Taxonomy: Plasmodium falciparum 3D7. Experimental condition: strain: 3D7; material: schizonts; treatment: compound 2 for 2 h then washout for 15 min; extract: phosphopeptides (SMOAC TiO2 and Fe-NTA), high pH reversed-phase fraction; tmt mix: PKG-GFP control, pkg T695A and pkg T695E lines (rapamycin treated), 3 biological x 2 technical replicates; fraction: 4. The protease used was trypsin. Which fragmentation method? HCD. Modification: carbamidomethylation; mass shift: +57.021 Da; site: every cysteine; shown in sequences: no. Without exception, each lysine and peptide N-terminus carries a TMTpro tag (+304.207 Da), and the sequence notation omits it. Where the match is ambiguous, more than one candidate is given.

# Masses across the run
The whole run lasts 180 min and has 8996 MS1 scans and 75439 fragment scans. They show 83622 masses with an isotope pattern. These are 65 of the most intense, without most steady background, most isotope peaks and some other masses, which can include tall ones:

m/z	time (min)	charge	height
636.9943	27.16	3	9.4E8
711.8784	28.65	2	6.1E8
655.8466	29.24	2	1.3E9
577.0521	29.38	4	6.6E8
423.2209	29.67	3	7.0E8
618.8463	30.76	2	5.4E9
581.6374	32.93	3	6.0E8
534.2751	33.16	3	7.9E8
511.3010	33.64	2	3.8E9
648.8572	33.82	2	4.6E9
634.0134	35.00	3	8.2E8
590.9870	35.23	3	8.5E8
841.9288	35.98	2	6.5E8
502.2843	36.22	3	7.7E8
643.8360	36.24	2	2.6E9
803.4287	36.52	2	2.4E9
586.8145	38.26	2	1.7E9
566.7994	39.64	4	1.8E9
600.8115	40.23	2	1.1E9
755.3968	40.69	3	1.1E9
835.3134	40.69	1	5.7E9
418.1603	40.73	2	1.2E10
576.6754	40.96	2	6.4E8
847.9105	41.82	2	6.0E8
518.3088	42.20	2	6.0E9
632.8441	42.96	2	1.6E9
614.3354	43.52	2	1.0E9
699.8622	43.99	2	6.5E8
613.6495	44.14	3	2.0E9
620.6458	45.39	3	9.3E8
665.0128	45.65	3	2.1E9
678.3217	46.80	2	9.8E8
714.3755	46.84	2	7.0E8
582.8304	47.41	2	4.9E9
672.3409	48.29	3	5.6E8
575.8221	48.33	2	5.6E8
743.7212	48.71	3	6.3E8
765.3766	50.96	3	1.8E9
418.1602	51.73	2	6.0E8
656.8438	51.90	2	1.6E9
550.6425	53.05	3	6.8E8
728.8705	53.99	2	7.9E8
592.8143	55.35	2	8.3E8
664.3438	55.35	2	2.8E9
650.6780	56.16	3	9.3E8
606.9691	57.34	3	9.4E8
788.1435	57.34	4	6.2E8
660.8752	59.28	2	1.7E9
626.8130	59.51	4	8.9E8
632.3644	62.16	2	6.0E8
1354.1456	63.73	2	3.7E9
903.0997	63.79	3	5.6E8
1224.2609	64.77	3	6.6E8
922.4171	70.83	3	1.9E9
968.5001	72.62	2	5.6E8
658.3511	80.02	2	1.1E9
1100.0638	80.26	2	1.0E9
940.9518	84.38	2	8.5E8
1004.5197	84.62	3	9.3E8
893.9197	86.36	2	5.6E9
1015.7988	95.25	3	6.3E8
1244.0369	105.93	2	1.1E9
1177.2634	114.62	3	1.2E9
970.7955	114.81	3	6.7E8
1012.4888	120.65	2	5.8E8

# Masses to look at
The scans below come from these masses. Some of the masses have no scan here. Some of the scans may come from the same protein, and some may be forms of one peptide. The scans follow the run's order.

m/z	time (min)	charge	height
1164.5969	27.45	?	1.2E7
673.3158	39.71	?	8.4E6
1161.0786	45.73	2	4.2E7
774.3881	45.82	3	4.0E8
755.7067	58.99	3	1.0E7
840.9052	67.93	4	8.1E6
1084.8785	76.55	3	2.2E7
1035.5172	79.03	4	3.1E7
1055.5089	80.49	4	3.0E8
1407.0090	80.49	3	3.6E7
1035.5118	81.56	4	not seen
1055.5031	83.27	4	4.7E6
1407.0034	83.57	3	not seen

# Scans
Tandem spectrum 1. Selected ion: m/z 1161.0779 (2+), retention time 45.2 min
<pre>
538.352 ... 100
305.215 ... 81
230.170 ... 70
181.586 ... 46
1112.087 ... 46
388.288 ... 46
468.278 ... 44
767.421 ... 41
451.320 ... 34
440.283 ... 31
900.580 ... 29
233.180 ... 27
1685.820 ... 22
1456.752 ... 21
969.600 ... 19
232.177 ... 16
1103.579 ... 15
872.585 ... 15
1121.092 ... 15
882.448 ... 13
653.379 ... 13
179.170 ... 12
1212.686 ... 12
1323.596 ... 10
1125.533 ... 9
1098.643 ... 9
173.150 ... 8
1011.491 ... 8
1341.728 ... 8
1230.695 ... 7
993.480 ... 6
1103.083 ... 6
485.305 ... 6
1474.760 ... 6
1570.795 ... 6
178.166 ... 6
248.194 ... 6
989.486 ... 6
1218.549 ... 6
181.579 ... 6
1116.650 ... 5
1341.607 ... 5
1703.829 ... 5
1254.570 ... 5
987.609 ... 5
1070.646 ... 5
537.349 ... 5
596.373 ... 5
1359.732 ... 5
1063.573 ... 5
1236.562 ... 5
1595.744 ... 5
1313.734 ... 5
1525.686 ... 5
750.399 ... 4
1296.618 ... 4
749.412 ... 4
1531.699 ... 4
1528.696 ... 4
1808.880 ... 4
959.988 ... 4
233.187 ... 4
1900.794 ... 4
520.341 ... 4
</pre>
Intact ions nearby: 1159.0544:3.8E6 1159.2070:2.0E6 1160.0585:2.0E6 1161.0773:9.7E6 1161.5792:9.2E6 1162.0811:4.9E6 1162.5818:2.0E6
Peak labels: y1 = 451.320 | y2 = 538.352 | y3 = 653.379 | y4 = 767.421 | y5 = 882.448 | y6 = 1011.491 | y7 = 1125.533 | y8 = 1254.570 | b1 = 468.278 | b2 = 900.580 | y2-H2O = 520.341 | y4-H2O = 749.412 | y4-NH3 = 750.399 | y6-H2O = 993.480 | y8-H2O = 1236.562 | y9-H3PO4 = 1323.596 | b3-H3PO4 = 969.600 | b4-H3PO4 = 1098.643 | b5-H3PO4 = 1212.686 | b6-H3PO4 = 1341.728 | b7-H3PO4 = 1456.752 | b8-H3PO4 = 1570.795 | b9-H3PO4 = 1685.820 | a1 = 440.283 | a2 = 872.585 | parent-H3PO4²⁺ = 1112.087 | whole tag = 305.215
Candidates, best first:
#1 YKS[Phospho]ENEDNDSK: almost certain
From: SRAP domain-containing protein, putative (PF3D7_1202100.1, Q8I624)

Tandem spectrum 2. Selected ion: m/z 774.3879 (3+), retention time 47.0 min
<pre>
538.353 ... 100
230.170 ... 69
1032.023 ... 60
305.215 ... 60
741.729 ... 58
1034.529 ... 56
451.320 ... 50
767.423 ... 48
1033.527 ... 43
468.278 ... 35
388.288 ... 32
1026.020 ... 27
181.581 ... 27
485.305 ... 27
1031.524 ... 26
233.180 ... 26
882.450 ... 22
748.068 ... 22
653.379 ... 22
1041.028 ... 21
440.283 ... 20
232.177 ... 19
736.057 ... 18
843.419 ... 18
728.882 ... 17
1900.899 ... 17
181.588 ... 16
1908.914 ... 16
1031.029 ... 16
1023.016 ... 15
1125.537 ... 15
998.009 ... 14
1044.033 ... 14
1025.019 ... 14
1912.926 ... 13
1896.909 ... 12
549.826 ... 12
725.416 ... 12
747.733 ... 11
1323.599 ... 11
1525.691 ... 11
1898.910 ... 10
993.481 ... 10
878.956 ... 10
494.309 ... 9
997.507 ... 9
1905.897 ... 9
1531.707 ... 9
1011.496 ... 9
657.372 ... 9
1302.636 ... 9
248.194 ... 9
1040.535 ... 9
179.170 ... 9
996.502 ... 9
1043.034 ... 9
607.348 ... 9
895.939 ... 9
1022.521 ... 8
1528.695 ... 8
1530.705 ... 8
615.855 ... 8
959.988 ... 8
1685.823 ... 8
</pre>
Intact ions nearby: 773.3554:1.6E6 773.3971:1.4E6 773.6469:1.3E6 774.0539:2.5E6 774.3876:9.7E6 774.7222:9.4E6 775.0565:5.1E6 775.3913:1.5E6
Same neutral mass as scan 1, in a different charge state, but 2 min later. The peaks in common include scan 1's b1, y1, y2, y3, y4, y5, y6 and y7.
Peak labels: y1 = 451.320 | y2 = 538.353 | y3 = 653.379 | y4 = 767.423 | y5 = 882.450 | y6 = 1011.496 | y7 = 1125.537 | b1 = 468.278 | y6-H2O = 993.481 | y9-H3PO4 = 1323.599 | b3-H3PO4²⁺ = 485.305 | b4-H3PO4²⁺ = 549.826 | b7-H3PO4²⁺ = 728.882 | b9-H3PO4 = 1685.823 | b9-H3PO4²⁺ = 843.419 | a1 = 440.283 | parent-H3PO4³⁺ = 741.729 | whole tag = 305.215
Candidates, best first:
#1 YKS[Phospho]ENEDNDSK: almost certain
From: SRAP domain-containing protein, putative (PF3D7_1202100.1, Q8I624)

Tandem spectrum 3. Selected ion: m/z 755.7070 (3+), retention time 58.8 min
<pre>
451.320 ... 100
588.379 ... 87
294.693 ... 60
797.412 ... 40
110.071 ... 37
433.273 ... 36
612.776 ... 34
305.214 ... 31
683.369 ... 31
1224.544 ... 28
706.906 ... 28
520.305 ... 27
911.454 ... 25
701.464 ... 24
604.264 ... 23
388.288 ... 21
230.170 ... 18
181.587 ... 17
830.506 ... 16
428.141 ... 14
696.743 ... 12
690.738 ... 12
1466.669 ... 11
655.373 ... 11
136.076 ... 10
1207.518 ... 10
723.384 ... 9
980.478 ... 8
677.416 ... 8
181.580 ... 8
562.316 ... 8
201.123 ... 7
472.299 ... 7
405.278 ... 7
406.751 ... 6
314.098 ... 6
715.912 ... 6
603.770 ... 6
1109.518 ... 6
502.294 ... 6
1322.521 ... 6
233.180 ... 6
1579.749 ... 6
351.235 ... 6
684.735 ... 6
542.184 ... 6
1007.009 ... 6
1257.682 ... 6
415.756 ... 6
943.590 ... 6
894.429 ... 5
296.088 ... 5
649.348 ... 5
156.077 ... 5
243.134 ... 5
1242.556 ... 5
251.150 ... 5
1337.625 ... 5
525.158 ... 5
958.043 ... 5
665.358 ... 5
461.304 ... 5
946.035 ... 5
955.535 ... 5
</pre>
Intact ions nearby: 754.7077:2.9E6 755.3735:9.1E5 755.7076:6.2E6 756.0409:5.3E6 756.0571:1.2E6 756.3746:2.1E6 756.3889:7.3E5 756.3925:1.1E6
Peak labels: y1 = 451.320 | y2 = 588.379 | y2²⁺ = 294.693 | y3 = 701.464 | y3²⁺ = 351.235 | y4 = 830.506 | y4²⁺ = 415.756 | y5 = 943.590 | y5²⁺ = 472.299 | b1 = 433.273 | b2 = 520.305 | b3 = 683.369 | b4 = 797.412 | b5 = 911.454 | b8 = 1322.521 | y4-H2O²⁺ = 406.751 | b2-H2O = 502.294 | b3-H2O = 665.358 | b5-NH3 = 894.429 | b6-H3PO4 = 980.478 | b7-H3PO4 = 1109.518 | b8-H3PO4 = 1224.544 | b9-H3PO4 = 1337.625 | b10-H3PO4 = 1466.669 | b11-H3PO4 = 1579.749 | a1 = 405.278 | a3 = 655.373 | int(IE) = 243.134 | int(IH) = 251.150 | int(S[Phospho]EDI) = 525.158 | Imm-H = 110.071 | Imm-Y = 136.076 | whole tag = 305.214
Candidates, best first:
#1 QSYNNS[Phospho]EDIEIHK: almost certain
From: Uncharacterized protein (PF3D7_1457900, Q8IKQ1)

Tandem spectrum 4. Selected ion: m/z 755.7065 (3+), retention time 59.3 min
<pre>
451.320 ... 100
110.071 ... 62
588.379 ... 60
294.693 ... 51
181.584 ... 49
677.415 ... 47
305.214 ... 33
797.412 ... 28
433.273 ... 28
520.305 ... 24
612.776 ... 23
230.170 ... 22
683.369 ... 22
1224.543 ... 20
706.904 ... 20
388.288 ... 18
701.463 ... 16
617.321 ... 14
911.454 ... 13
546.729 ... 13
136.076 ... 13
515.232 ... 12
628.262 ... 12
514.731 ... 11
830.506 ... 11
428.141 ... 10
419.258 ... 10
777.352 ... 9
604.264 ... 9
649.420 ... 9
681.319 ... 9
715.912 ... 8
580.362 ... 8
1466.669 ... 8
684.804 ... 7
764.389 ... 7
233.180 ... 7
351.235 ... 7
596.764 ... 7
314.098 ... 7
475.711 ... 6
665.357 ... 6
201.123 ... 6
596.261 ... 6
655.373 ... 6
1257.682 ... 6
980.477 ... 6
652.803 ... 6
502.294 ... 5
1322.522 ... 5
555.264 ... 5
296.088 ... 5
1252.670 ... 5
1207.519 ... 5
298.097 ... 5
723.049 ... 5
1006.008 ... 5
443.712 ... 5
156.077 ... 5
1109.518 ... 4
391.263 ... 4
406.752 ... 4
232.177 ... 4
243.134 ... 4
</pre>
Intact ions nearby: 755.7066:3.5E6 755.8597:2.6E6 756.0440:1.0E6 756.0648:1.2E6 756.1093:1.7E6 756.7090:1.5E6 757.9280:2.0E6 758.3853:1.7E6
Same precursor as scan 3 and at about the same time. Shared peaks include that scan's b5, b8, y1, y2, y2²⁺, y3, y3²⁺ and y4.
Peak labels: y1 = 451.320 | y2 = 588.379 | y2²⁺ = 294.693 | y3 = 701.463 | y3²⁺ = 351.235 | y4 = 830.506 | b1 = 433.273 | b2 = 520.305 | b3 = 683.369 | b4 = 797.412 | b5 = 911.454 | b8 = 1322.522 | y4-H2O²⁺ = 406.752 | b2-H2O = 502.294 | b3-H2O = 665.357 | b6-H3PO4 = 980.477 | b7-H3PO4 = 1109.518 | b8-H3PO4 = 1224.543 | b10-H3PO4 = 1466.669 | a3 = 655.373 | parent-H3PO4³⁺ = 723.049 | int(IE) = 243.134 | Imm-H = 110.071 | Imm-Y = 136.076 | whole tag = 305.214
Candidates, best first:
#1 QSYNNS[Phospho]EDIEIHK: almost certain
From: Uncharacterized protein (PF3D7_1457900, Q8IKQ1)

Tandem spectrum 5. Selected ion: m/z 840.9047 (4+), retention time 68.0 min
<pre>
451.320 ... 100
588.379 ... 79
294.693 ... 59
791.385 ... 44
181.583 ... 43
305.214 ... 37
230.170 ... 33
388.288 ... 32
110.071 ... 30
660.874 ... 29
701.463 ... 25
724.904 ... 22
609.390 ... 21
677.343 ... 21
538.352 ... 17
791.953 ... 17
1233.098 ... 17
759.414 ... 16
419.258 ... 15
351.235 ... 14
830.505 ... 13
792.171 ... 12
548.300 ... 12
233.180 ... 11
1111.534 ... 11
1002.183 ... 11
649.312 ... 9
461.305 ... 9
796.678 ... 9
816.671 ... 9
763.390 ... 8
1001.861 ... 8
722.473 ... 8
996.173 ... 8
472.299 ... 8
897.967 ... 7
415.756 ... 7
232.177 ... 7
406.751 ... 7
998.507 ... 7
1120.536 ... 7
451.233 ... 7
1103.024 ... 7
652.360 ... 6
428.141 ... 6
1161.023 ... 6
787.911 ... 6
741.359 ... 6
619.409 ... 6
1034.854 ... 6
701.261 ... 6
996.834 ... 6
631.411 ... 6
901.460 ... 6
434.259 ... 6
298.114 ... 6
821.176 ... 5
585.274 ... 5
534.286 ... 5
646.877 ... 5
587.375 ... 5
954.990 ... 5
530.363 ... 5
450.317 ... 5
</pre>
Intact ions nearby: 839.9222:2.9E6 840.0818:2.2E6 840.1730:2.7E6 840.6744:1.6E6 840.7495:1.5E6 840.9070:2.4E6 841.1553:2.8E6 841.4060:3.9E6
Relative to scan 3, this peptide measures about 1095.49 Da heavier. Recurring here: scan 3's y1, y2, y2²⁺, y3, y3²⁺, y4, y4²⁺ and y5²⁺.
Peak labels: y1 = 451.320 | y2 = 588.379 | y2²⁺ = 294.693 | y3 = 701.463 | y3²⁺ = 351.235 | y4 = 830.505 | y4²⁺ = 415.756 | y5²⁺ = 472.299 | b1 = 419.258 | b2 = 548.300 | b3 = 677.343 | b4 = 791.385 | b6²⁺ = 660.874 | b7²⁺ = 724.904 | y4-H2O²⁺ = 406.751 | b6-NH3²⁺ = 652.360 | b8-H3PO4²⁺ = 759.414 | b10-H3PO4²⁺ = 897.967 | b11-H3PO4²⁺ = 954.990 | a4 = 763.390 | int(PK) = 530.363 | Imm-H = 110.071 | whole tag = 305.214
Candidates, best first:
#1 NEENPKQS[Phospho]YNNS[Phospho]EDIEIHK: highly likely
From: Uncharacterized protein (PF3D7_1457900, Q8IKQ1)

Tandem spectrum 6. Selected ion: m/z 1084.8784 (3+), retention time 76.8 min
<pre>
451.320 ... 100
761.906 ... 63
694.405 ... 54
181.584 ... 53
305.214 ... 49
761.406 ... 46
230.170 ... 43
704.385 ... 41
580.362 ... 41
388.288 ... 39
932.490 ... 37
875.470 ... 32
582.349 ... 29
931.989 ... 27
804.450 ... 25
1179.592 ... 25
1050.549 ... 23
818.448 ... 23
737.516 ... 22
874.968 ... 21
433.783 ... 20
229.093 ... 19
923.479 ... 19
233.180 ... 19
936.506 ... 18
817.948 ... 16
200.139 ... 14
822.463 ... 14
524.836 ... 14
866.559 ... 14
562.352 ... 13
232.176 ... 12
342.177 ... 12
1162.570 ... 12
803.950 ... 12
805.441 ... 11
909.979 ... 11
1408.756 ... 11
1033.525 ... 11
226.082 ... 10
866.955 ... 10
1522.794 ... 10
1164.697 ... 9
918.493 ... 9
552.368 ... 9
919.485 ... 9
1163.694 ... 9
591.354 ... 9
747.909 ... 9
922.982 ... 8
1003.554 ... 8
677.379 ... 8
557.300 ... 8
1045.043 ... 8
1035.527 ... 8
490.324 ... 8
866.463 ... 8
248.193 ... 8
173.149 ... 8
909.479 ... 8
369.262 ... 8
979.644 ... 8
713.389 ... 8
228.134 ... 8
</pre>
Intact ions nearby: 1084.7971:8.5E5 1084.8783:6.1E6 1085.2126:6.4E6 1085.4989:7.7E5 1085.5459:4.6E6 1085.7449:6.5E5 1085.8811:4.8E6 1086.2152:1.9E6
Peak labels: y1 = 451.320 | y2 = 580.362 | y3 = 694.405 | y4 = 822.463 | y5 = 936.506 | y6 = 1050.549 | y7 = 1179.592 | b1 = 737.516 | b1²⁺ = 369.262 | b2 = 866.559 | b2²⁺ = 433.783 | b3 = 979.644 | b3²⁺ = 490.324 | y2-H2O = 562.352 | y3-NH3 = 677.379 | y4-H2O = 804.450 | y4-NH3 = 805.441 | y5-H2O = 918.493 | y5-NH3 = 919.485 | y6-NH3 = 1033.525 | y7-NH3 = 1162.570 | b4-H3PO4²⁺ = 524.836 | b5-H3PO4 = 1163.694 | b5-H3PO4²⁺ = 582.349 | b7-H3PO4²⁺ = 704.385 | b8-H3PO4²⁺ = 761.406 | b9-H3PO4²⁺ = 817.948 | b10-H3PO4²⁺ = 874.968 | b11-H3PO4²⁺ = 931.989 | int(NL-CO) = 200.139 | int(NL) = 228.134 | int(NN) = 229.093 | int(NLN) = 342.177 | whole tag = 305.214 | b8-H3PO4²⁺ isotope = 761.906 | b9-H3PO4²⁺ isotope = 818.448 | b10-H3PO4²⁺ isotope = 875.470 | b11-H3PO4²⁺ isotope = 932.490 | b5-H3PO4 isotope = 1164.697
Candidates, best first:
#1 KELS[Phospho]DEDNLNNIENNQNEK: almost certain
From: a variant or close relative of SRAP domain-containing protein, putative (PF3D7_1202100.1, Q8I624)

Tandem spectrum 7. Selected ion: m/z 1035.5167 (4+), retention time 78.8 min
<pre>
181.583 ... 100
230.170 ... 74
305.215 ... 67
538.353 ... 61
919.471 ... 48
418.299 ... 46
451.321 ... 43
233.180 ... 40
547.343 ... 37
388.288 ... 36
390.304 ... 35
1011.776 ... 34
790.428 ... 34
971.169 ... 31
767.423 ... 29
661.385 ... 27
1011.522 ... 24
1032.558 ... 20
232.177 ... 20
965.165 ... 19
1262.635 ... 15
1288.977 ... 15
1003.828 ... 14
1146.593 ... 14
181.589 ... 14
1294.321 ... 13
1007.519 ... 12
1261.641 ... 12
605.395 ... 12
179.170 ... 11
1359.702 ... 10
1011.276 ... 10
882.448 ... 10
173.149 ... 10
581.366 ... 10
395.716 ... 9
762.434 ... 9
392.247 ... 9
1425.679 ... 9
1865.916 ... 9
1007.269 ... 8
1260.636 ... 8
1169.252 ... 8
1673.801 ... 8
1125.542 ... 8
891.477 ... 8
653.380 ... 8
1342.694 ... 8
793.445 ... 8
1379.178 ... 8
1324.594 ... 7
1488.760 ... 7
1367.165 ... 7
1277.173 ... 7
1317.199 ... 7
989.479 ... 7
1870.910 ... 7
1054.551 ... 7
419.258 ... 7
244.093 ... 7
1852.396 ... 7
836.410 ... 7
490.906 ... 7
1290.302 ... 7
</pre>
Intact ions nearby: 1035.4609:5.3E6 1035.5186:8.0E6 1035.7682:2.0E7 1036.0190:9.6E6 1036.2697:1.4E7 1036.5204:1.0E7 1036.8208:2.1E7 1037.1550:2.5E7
Relative to scan 2, this peptide measures about 1817.90 Da heavier. The peaks in common include that scan's y1, y2, y3, y4, y5 and y7.
Peak labels: y1 = 451.321 | y2 = 538.353 | y3 = 653.380 | y4 = 767.423 | y5 = 882.448 | y7 = 1125.542 | b1 = 418.299 | b2 = 547.343 | b3 = 661.385 | b4 = 790.428 | b5 = 919.471 | b6 = 1032.558 | b7 = 1146.593 | b8 = 1260.636 | b9 = 1359.702 | b10 = 1488.760 | y14-H3PO4²⁺ = 1277.173 | b9-NH3 = 1342.694 | a1 = 390.304 | a4 = 762.434 | a5 = 891.477 | whole tag = 305.215 | b8 isotope = 1261.641 | b8 2nd isotope = 1262.635
Candidates, best first:
#1 IENEELNNVESDKYKS[Phospho]ENEDNDSK: about even
#2 IENEELNNVES[Phospho]DKYKSENEDNDSK: less likely
From: SRAP domain-containing protein, putative (PF3D7_1202100.1, Q8I624)

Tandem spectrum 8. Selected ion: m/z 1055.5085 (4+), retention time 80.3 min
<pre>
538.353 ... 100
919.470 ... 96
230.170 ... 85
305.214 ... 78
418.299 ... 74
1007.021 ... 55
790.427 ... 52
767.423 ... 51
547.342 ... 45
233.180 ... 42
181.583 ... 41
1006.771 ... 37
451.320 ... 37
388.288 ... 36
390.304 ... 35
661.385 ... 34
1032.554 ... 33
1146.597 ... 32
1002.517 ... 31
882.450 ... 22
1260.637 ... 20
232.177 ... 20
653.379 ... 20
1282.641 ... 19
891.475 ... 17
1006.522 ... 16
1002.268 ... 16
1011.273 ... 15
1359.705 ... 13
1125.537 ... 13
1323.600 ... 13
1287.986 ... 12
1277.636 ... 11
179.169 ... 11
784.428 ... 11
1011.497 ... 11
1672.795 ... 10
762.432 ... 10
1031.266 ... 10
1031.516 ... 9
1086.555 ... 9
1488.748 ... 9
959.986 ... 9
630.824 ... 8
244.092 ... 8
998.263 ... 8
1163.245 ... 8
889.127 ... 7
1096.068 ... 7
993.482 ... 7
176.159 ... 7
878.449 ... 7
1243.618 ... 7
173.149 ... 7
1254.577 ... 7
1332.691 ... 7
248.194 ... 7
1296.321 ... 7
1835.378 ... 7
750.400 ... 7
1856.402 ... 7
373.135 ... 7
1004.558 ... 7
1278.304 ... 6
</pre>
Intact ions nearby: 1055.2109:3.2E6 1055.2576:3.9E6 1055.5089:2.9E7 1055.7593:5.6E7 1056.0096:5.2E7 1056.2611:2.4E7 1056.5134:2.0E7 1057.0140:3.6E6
Relative to scan 2, this peptide measures about 1897.86 Da heavier. Recurring here: that scan's y1, y2, y3, y4, y5, y6 and y7.
Peak labels: y1 = 451.320 | y2 = 538.353 | y3 = 653.379 | y4 = 767.423 | y5 = 882.450 | y6 = 1011.497 | y7 = 1125.537 | y8 = 1254.577 | y13²⁺ = 1282.641 | b1 = 418.299 | b2 = 547.342 | b3 = 661.385 | b4 = 790.427 | b5 = 919.470 | b6 = 1032.554 | b7 = 1146.597 | b8 = 1260.637 | b9 = 1359.705 | b10 = 1488.748 | y4-NH3 = 750.400 | y6-H2O = 993.482 | y9-H3PO4 = 1323.600 | y10-H3PO4²⁺ = 878.449 | y11-H3PO4²⁺ = 959.986 | b8-NH3 = 1243.618 | b12-H3PO4 = 1672.795 | a1 = 390.304 | a4 = 762.432 | a5 = 891.475 | a6 = 1004.558 | int(EN) = 244.092 | int(ENE) = 373.135 | whole tag = 305.214
Candidates, best first:
#1 IENEELNNVES[Phospho]DKYKS[Phospho]ENEDNDSK: highly likely
From: SRAP domain-containing protein, putative (PF3D7_1202100.1, Q8I624)

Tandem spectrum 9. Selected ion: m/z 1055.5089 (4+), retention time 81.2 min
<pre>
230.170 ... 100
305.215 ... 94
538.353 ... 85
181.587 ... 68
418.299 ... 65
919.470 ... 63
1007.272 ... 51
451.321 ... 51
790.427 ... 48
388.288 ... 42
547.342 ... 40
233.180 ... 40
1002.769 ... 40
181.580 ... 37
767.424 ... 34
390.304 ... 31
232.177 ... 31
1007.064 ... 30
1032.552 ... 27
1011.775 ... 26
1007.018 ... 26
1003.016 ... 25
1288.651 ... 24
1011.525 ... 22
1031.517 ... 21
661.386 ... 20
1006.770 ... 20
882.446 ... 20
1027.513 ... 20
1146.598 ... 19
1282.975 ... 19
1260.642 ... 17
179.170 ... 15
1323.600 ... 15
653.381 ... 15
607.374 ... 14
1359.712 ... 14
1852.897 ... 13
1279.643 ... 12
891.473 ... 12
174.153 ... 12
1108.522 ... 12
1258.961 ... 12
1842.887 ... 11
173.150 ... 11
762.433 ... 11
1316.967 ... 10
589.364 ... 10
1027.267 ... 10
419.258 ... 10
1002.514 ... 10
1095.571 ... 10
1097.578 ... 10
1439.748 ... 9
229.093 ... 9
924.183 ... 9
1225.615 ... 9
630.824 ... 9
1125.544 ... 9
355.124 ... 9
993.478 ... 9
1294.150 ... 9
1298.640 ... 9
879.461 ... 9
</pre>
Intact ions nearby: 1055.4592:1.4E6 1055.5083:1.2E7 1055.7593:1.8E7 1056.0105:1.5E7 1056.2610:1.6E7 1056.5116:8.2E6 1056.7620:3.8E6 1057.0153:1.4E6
Same precursor as scan 8. Recurring here: scan 8's b8, b9, y1, y2, y3, y4, y5 and y7.
Peak labels: y1 = 451.321 | y2 = 538.353 | y3 = 653.381 | y4 = 767.424 | y5 = 882.446 | y7 = 1125.544 | b1 = 418.299 | b2 = 547.342 | b3 = 661.386 | b4 = 790.427 | b5 = 919.470 | b6 = 1032.552 | b7 = 1146.598 | b8 = 1260.642 | b9 = 1359.712 | y6-H2O = 993.478 | y9-H3PO4 = 1323.600 | a1 = 390.304 | a4 = 762.433 | a5 = 891.473 | whole tag = 305.215
Candidates, best first:
#1 IENEELNNVES[Phospho]DKYKS[Phospho]ENEDNDSK: more likely than not
#2 IENEELNNVESDKY[Phospho]KS[Phospho]ENEDNDSK: less likely
#3 IENEELNNVES[Phospho]DKY[Phospho]KSENEDNDSK: less likely
From: SRAP domain-containing protein, putative (PF3D7_1202100.1, Q8I624)

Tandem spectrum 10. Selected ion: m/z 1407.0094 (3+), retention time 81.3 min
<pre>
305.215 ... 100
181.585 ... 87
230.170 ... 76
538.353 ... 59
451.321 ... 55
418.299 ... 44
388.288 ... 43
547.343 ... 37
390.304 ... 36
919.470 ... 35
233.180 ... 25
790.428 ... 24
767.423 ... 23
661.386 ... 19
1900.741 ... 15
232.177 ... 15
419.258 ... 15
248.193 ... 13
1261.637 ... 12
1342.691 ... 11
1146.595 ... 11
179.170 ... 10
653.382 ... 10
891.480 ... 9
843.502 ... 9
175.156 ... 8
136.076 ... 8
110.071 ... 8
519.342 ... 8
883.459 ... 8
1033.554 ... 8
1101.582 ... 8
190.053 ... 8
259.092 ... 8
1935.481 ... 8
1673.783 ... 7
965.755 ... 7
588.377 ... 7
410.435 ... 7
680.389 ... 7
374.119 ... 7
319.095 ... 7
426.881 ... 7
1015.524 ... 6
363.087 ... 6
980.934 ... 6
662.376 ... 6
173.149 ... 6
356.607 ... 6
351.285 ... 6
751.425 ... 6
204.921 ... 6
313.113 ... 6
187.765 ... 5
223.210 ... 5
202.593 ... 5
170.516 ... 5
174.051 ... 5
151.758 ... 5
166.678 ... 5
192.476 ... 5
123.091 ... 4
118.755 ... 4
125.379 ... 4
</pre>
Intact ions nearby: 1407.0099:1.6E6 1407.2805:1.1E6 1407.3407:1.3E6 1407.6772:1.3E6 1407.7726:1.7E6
Same neutral mass as scan 8, in a different charge state. Shared peaks include that scan's b3, b4, b5, b7, y1, y2, y3 and y4.
Peak labels: y1 = 451.321 | y2 = 538.353 | y3 = 653.382 | y4 = 767.423 | b1 = 418.299 | b2 = 547.343 | b3 = 661.386 | b4 = 790.428 | b5 = 919.470 | b7 = 1146.595 | b6-NH3 = 1015.524 | b9-NH3 = 1342.691 | a1 = 390.304 | a2 = 519.342 | a5 = 891.480 | Imm-Y = 136.076 | whole tag = 305.215
Candidates, best first:
#1 IENEELNNVES[Phospho]DKYKS[Phospho]ENEDNDSK: more likely than not
#2 IENEELNNVES[Phospho]DKY[Phospho]KSENEDNDSK: less likely
#3 IENEELNNVESDKY[Phospho]KS[Phospho]ENEDNDSK: less likely
From: SRAP domain-containing protein, putative (PF3D7_1202100.1, Q8I624)

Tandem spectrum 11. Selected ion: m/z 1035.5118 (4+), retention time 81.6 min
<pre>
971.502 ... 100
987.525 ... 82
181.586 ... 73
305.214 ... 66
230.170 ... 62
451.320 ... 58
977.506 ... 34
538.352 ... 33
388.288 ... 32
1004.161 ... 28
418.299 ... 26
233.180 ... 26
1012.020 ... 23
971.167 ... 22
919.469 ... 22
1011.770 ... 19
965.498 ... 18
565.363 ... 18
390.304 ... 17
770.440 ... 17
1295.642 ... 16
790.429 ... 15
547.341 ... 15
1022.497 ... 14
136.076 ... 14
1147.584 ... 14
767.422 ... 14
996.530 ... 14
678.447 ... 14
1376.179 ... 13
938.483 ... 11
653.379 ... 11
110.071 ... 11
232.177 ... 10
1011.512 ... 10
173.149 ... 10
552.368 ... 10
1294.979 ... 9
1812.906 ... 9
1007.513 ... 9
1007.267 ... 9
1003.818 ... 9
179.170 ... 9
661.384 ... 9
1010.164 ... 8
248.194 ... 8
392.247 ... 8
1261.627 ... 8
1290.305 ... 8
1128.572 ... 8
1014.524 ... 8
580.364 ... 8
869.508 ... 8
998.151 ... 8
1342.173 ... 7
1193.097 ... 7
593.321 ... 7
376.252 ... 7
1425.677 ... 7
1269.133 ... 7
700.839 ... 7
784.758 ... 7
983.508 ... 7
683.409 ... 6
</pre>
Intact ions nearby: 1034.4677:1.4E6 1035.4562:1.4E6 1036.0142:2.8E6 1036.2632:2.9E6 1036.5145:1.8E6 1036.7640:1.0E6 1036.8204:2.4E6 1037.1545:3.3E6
Peak labels: y1 = 451.320 | y2 = 538.352 | y3 = 653.379 | y4 = 767.422 | b1 = 418.299 | b2 = 547.341 | b3 = 661.384 | b4 = 790.429 | b5 = 919.469 | a1 = 390.304 | Imm-Y = 136.076 | whole tag = 305.214
Candidates, best first:
#1 IENEELNNVESDKYKS[Phospho]ENEDNDSK: about even
#2 IENEELNNVES[Phospho]DKYKSENEDNDSK: less likely
#3 IENEELNNVESDKY[Phospho]KSENEDNDSK: less likely
From: SRAP domain-containing protein, putative (PF3D7_1202100.1, Q8I624)

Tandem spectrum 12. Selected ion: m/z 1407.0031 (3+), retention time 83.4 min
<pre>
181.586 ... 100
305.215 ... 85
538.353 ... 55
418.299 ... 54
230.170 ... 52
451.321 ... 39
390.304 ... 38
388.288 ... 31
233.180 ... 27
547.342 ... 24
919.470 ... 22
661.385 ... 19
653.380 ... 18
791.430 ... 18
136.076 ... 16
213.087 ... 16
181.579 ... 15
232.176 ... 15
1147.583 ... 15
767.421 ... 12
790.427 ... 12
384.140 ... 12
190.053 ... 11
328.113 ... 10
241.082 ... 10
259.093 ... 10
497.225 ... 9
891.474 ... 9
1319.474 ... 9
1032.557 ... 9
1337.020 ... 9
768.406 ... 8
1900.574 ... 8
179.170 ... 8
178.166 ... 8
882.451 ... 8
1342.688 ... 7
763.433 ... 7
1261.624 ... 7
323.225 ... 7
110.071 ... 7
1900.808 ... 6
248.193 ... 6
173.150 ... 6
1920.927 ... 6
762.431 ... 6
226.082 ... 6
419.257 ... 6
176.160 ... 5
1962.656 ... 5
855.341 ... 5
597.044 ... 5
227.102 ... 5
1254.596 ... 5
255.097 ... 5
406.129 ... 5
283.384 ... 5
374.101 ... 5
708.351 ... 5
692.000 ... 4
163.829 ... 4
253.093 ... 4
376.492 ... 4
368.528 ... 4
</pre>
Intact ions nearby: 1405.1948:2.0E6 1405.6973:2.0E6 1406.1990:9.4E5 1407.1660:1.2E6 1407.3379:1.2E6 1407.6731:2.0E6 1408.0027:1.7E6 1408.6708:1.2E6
The same neutral mass as scan 8, at another charge, but 3 min later. Recurring here: scan 8's b4, b5, b6, y1, y2, y3, y4 and y5.
Peak labels: y1 = 451.321 | y2 = 538.353 | y3 = 653.380 | y4 = 767.421 | y5 = 882.451 | b1 = 418.299 | b2 = 547.342 | b3 = 661.385 | b4 = 790.427 | b5 = 919.470 | b6 = 1032.557 | b9-NH3 = 1342.688 | a1 = 390.304 | a4 = 762.431 | a5 = 891.474 | Imm-Y = 136.076 | whole tag = 305.215
Candidates, best first:
#1 IENEELNNVES[Phospho]DKYKS[Phospho]ENEDNDSK: more likely than not
#2 IENEELNNVES[Phospho]DKY[Phospho]KSENEDNDSK: less likely
#3 IENEELNNVESDKY[Phospho]KS[Phospho]ENEDNDSK: less likely
From: SRAP domain-containing protein, putative (PF3D7_1202100.1, Q8I624)

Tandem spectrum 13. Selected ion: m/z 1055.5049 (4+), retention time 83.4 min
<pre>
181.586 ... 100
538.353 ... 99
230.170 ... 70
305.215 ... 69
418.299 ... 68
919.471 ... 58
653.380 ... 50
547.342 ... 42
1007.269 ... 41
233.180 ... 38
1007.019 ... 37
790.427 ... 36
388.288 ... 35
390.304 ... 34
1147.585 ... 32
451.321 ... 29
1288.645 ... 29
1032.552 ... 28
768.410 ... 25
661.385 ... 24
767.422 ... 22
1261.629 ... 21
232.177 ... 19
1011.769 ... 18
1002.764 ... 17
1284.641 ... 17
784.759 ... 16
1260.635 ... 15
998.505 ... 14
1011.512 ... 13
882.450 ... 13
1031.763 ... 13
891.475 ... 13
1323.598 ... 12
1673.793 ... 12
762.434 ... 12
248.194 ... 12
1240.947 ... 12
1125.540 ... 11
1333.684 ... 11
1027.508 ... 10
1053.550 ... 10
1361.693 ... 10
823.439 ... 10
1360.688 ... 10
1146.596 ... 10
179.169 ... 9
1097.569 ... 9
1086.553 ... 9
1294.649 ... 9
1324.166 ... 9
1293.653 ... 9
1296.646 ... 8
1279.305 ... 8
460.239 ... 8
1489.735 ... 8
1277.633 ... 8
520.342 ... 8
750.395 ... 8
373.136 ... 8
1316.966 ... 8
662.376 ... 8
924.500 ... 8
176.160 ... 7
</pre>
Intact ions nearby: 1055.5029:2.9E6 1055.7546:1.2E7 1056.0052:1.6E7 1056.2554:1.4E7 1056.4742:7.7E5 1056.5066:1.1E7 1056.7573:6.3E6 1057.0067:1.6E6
Same precursor as scan 8, but 3 min later. Shared peaks include scan 8's b7, b8, y1, y2, y3, y4, y5 and y7.
Peak labels: y1 = 451.321 | y2 = 538.353 | y3 = 653.380 | y4 = 767.422 | y5 = 882.450 | y7 = 1125.540 | b1 = 418.299 | b2 = 547.342 | b3 = 661.385 | b4 = 790.427 | b5 = 919.471 | b6 = 1032.552 | b7 = 1146.596 | b8 = 1260.635 | y2-H2O = 520.342 | y4-NH3 = 750.395 | y9-H3PO4 = 1323.598 | a1 = 390.304 | a4 = 762.434 | a5 = 891.475 | int(ENE) = 373.136 | whole tag = 305.215 | b8 isotope = 1261.629
Candidates, best first:
#1 IENEELNNVES[Phospho]DKYKS[Phospho]ENEDNDSK: more likely than not
#2 IENEELNNVESDKY[Phospho]KS[Phospho]ENEDNDSK: less likely
#3 IENEELNNVES[Phospho]DKY[Phospho]KSENEDNDSK: less likely
From: SRAP domain-containing protein, putative (PF3D7_1202100.1, Q8I624)

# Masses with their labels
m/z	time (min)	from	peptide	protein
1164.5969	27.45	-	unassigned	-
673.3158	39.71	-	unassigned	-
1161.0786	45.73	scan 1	YKS[Phospho]ENEDNDSK	SRAP domain-containing protein, putative (Q8I624)
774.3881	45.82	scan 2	YKS[Phospho]ENEDNDSK	SRAP domain-containing protein, putative (Q8I624)
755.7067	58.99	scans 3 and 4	QSYNNS[Phospho]EDIEIHK	Uncharacterized protein (Q8IKQ1)
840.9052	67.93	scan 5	NEENPKQS[Phospho]YNNS[Phospho]EDIEIHK	Uncharacterized protein (Q8IKQ1)
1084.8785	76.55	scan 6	KELS[Phospho]DEDNLNNIENNQNEK	a variant or close relative of SRAP domain-containing protein, putative (Q8I624)
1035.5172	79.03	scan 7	IENEELNNVESDKYKS[Phospho]ENEDNDSK (site uncertain)	SRAP domain-containing protein, putative (Q8I624)
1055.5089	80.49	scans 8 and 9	IENEELNNVES[Phospho]DKYKS[Phospho]ENEDNDSK	SRAP domain-containing protein, putative (Q8I624)
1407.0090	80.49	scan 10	IENEELNNVES[Phospho]DKYKS[Phospho]ENEDNDSK (site uncertain)	SRAP domain-containing protein, putative (Q8I624)
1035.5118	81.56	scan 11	IENEELNNVESDKYKS[Phospho]ENEDNDSK (site uncertain)	SRAP domain-containing protein, putative (Q8I624)
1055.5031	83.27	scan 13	IENEELNNVES[Phospho]DKYKS[Phospho]ENEDNDSK (site uncertain)	SRAP domain-containing protein, putative (Q8I624)
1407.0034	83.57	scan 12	IENEELNNVES[Phospho]DKYKS[Phospho]ENEDNDSK (site uncertain)	SRAP domain-containing protein, putative (Q8I624)

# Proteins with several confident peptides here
- Scans 1, 2, 6, 7, 8, 9, 10, 11, 12 and 13: 3 peptides of SRAP domain-containing protein, putative (PF3D7_1202100.1, Q8I624) or of its close relatives.
- Scans 3, 4 and 5: 2 peptides of Uncharacterized protein (PF3D7_1457900, Q8IKQ1). These scans cover residues 183-201 of its 3455 residues.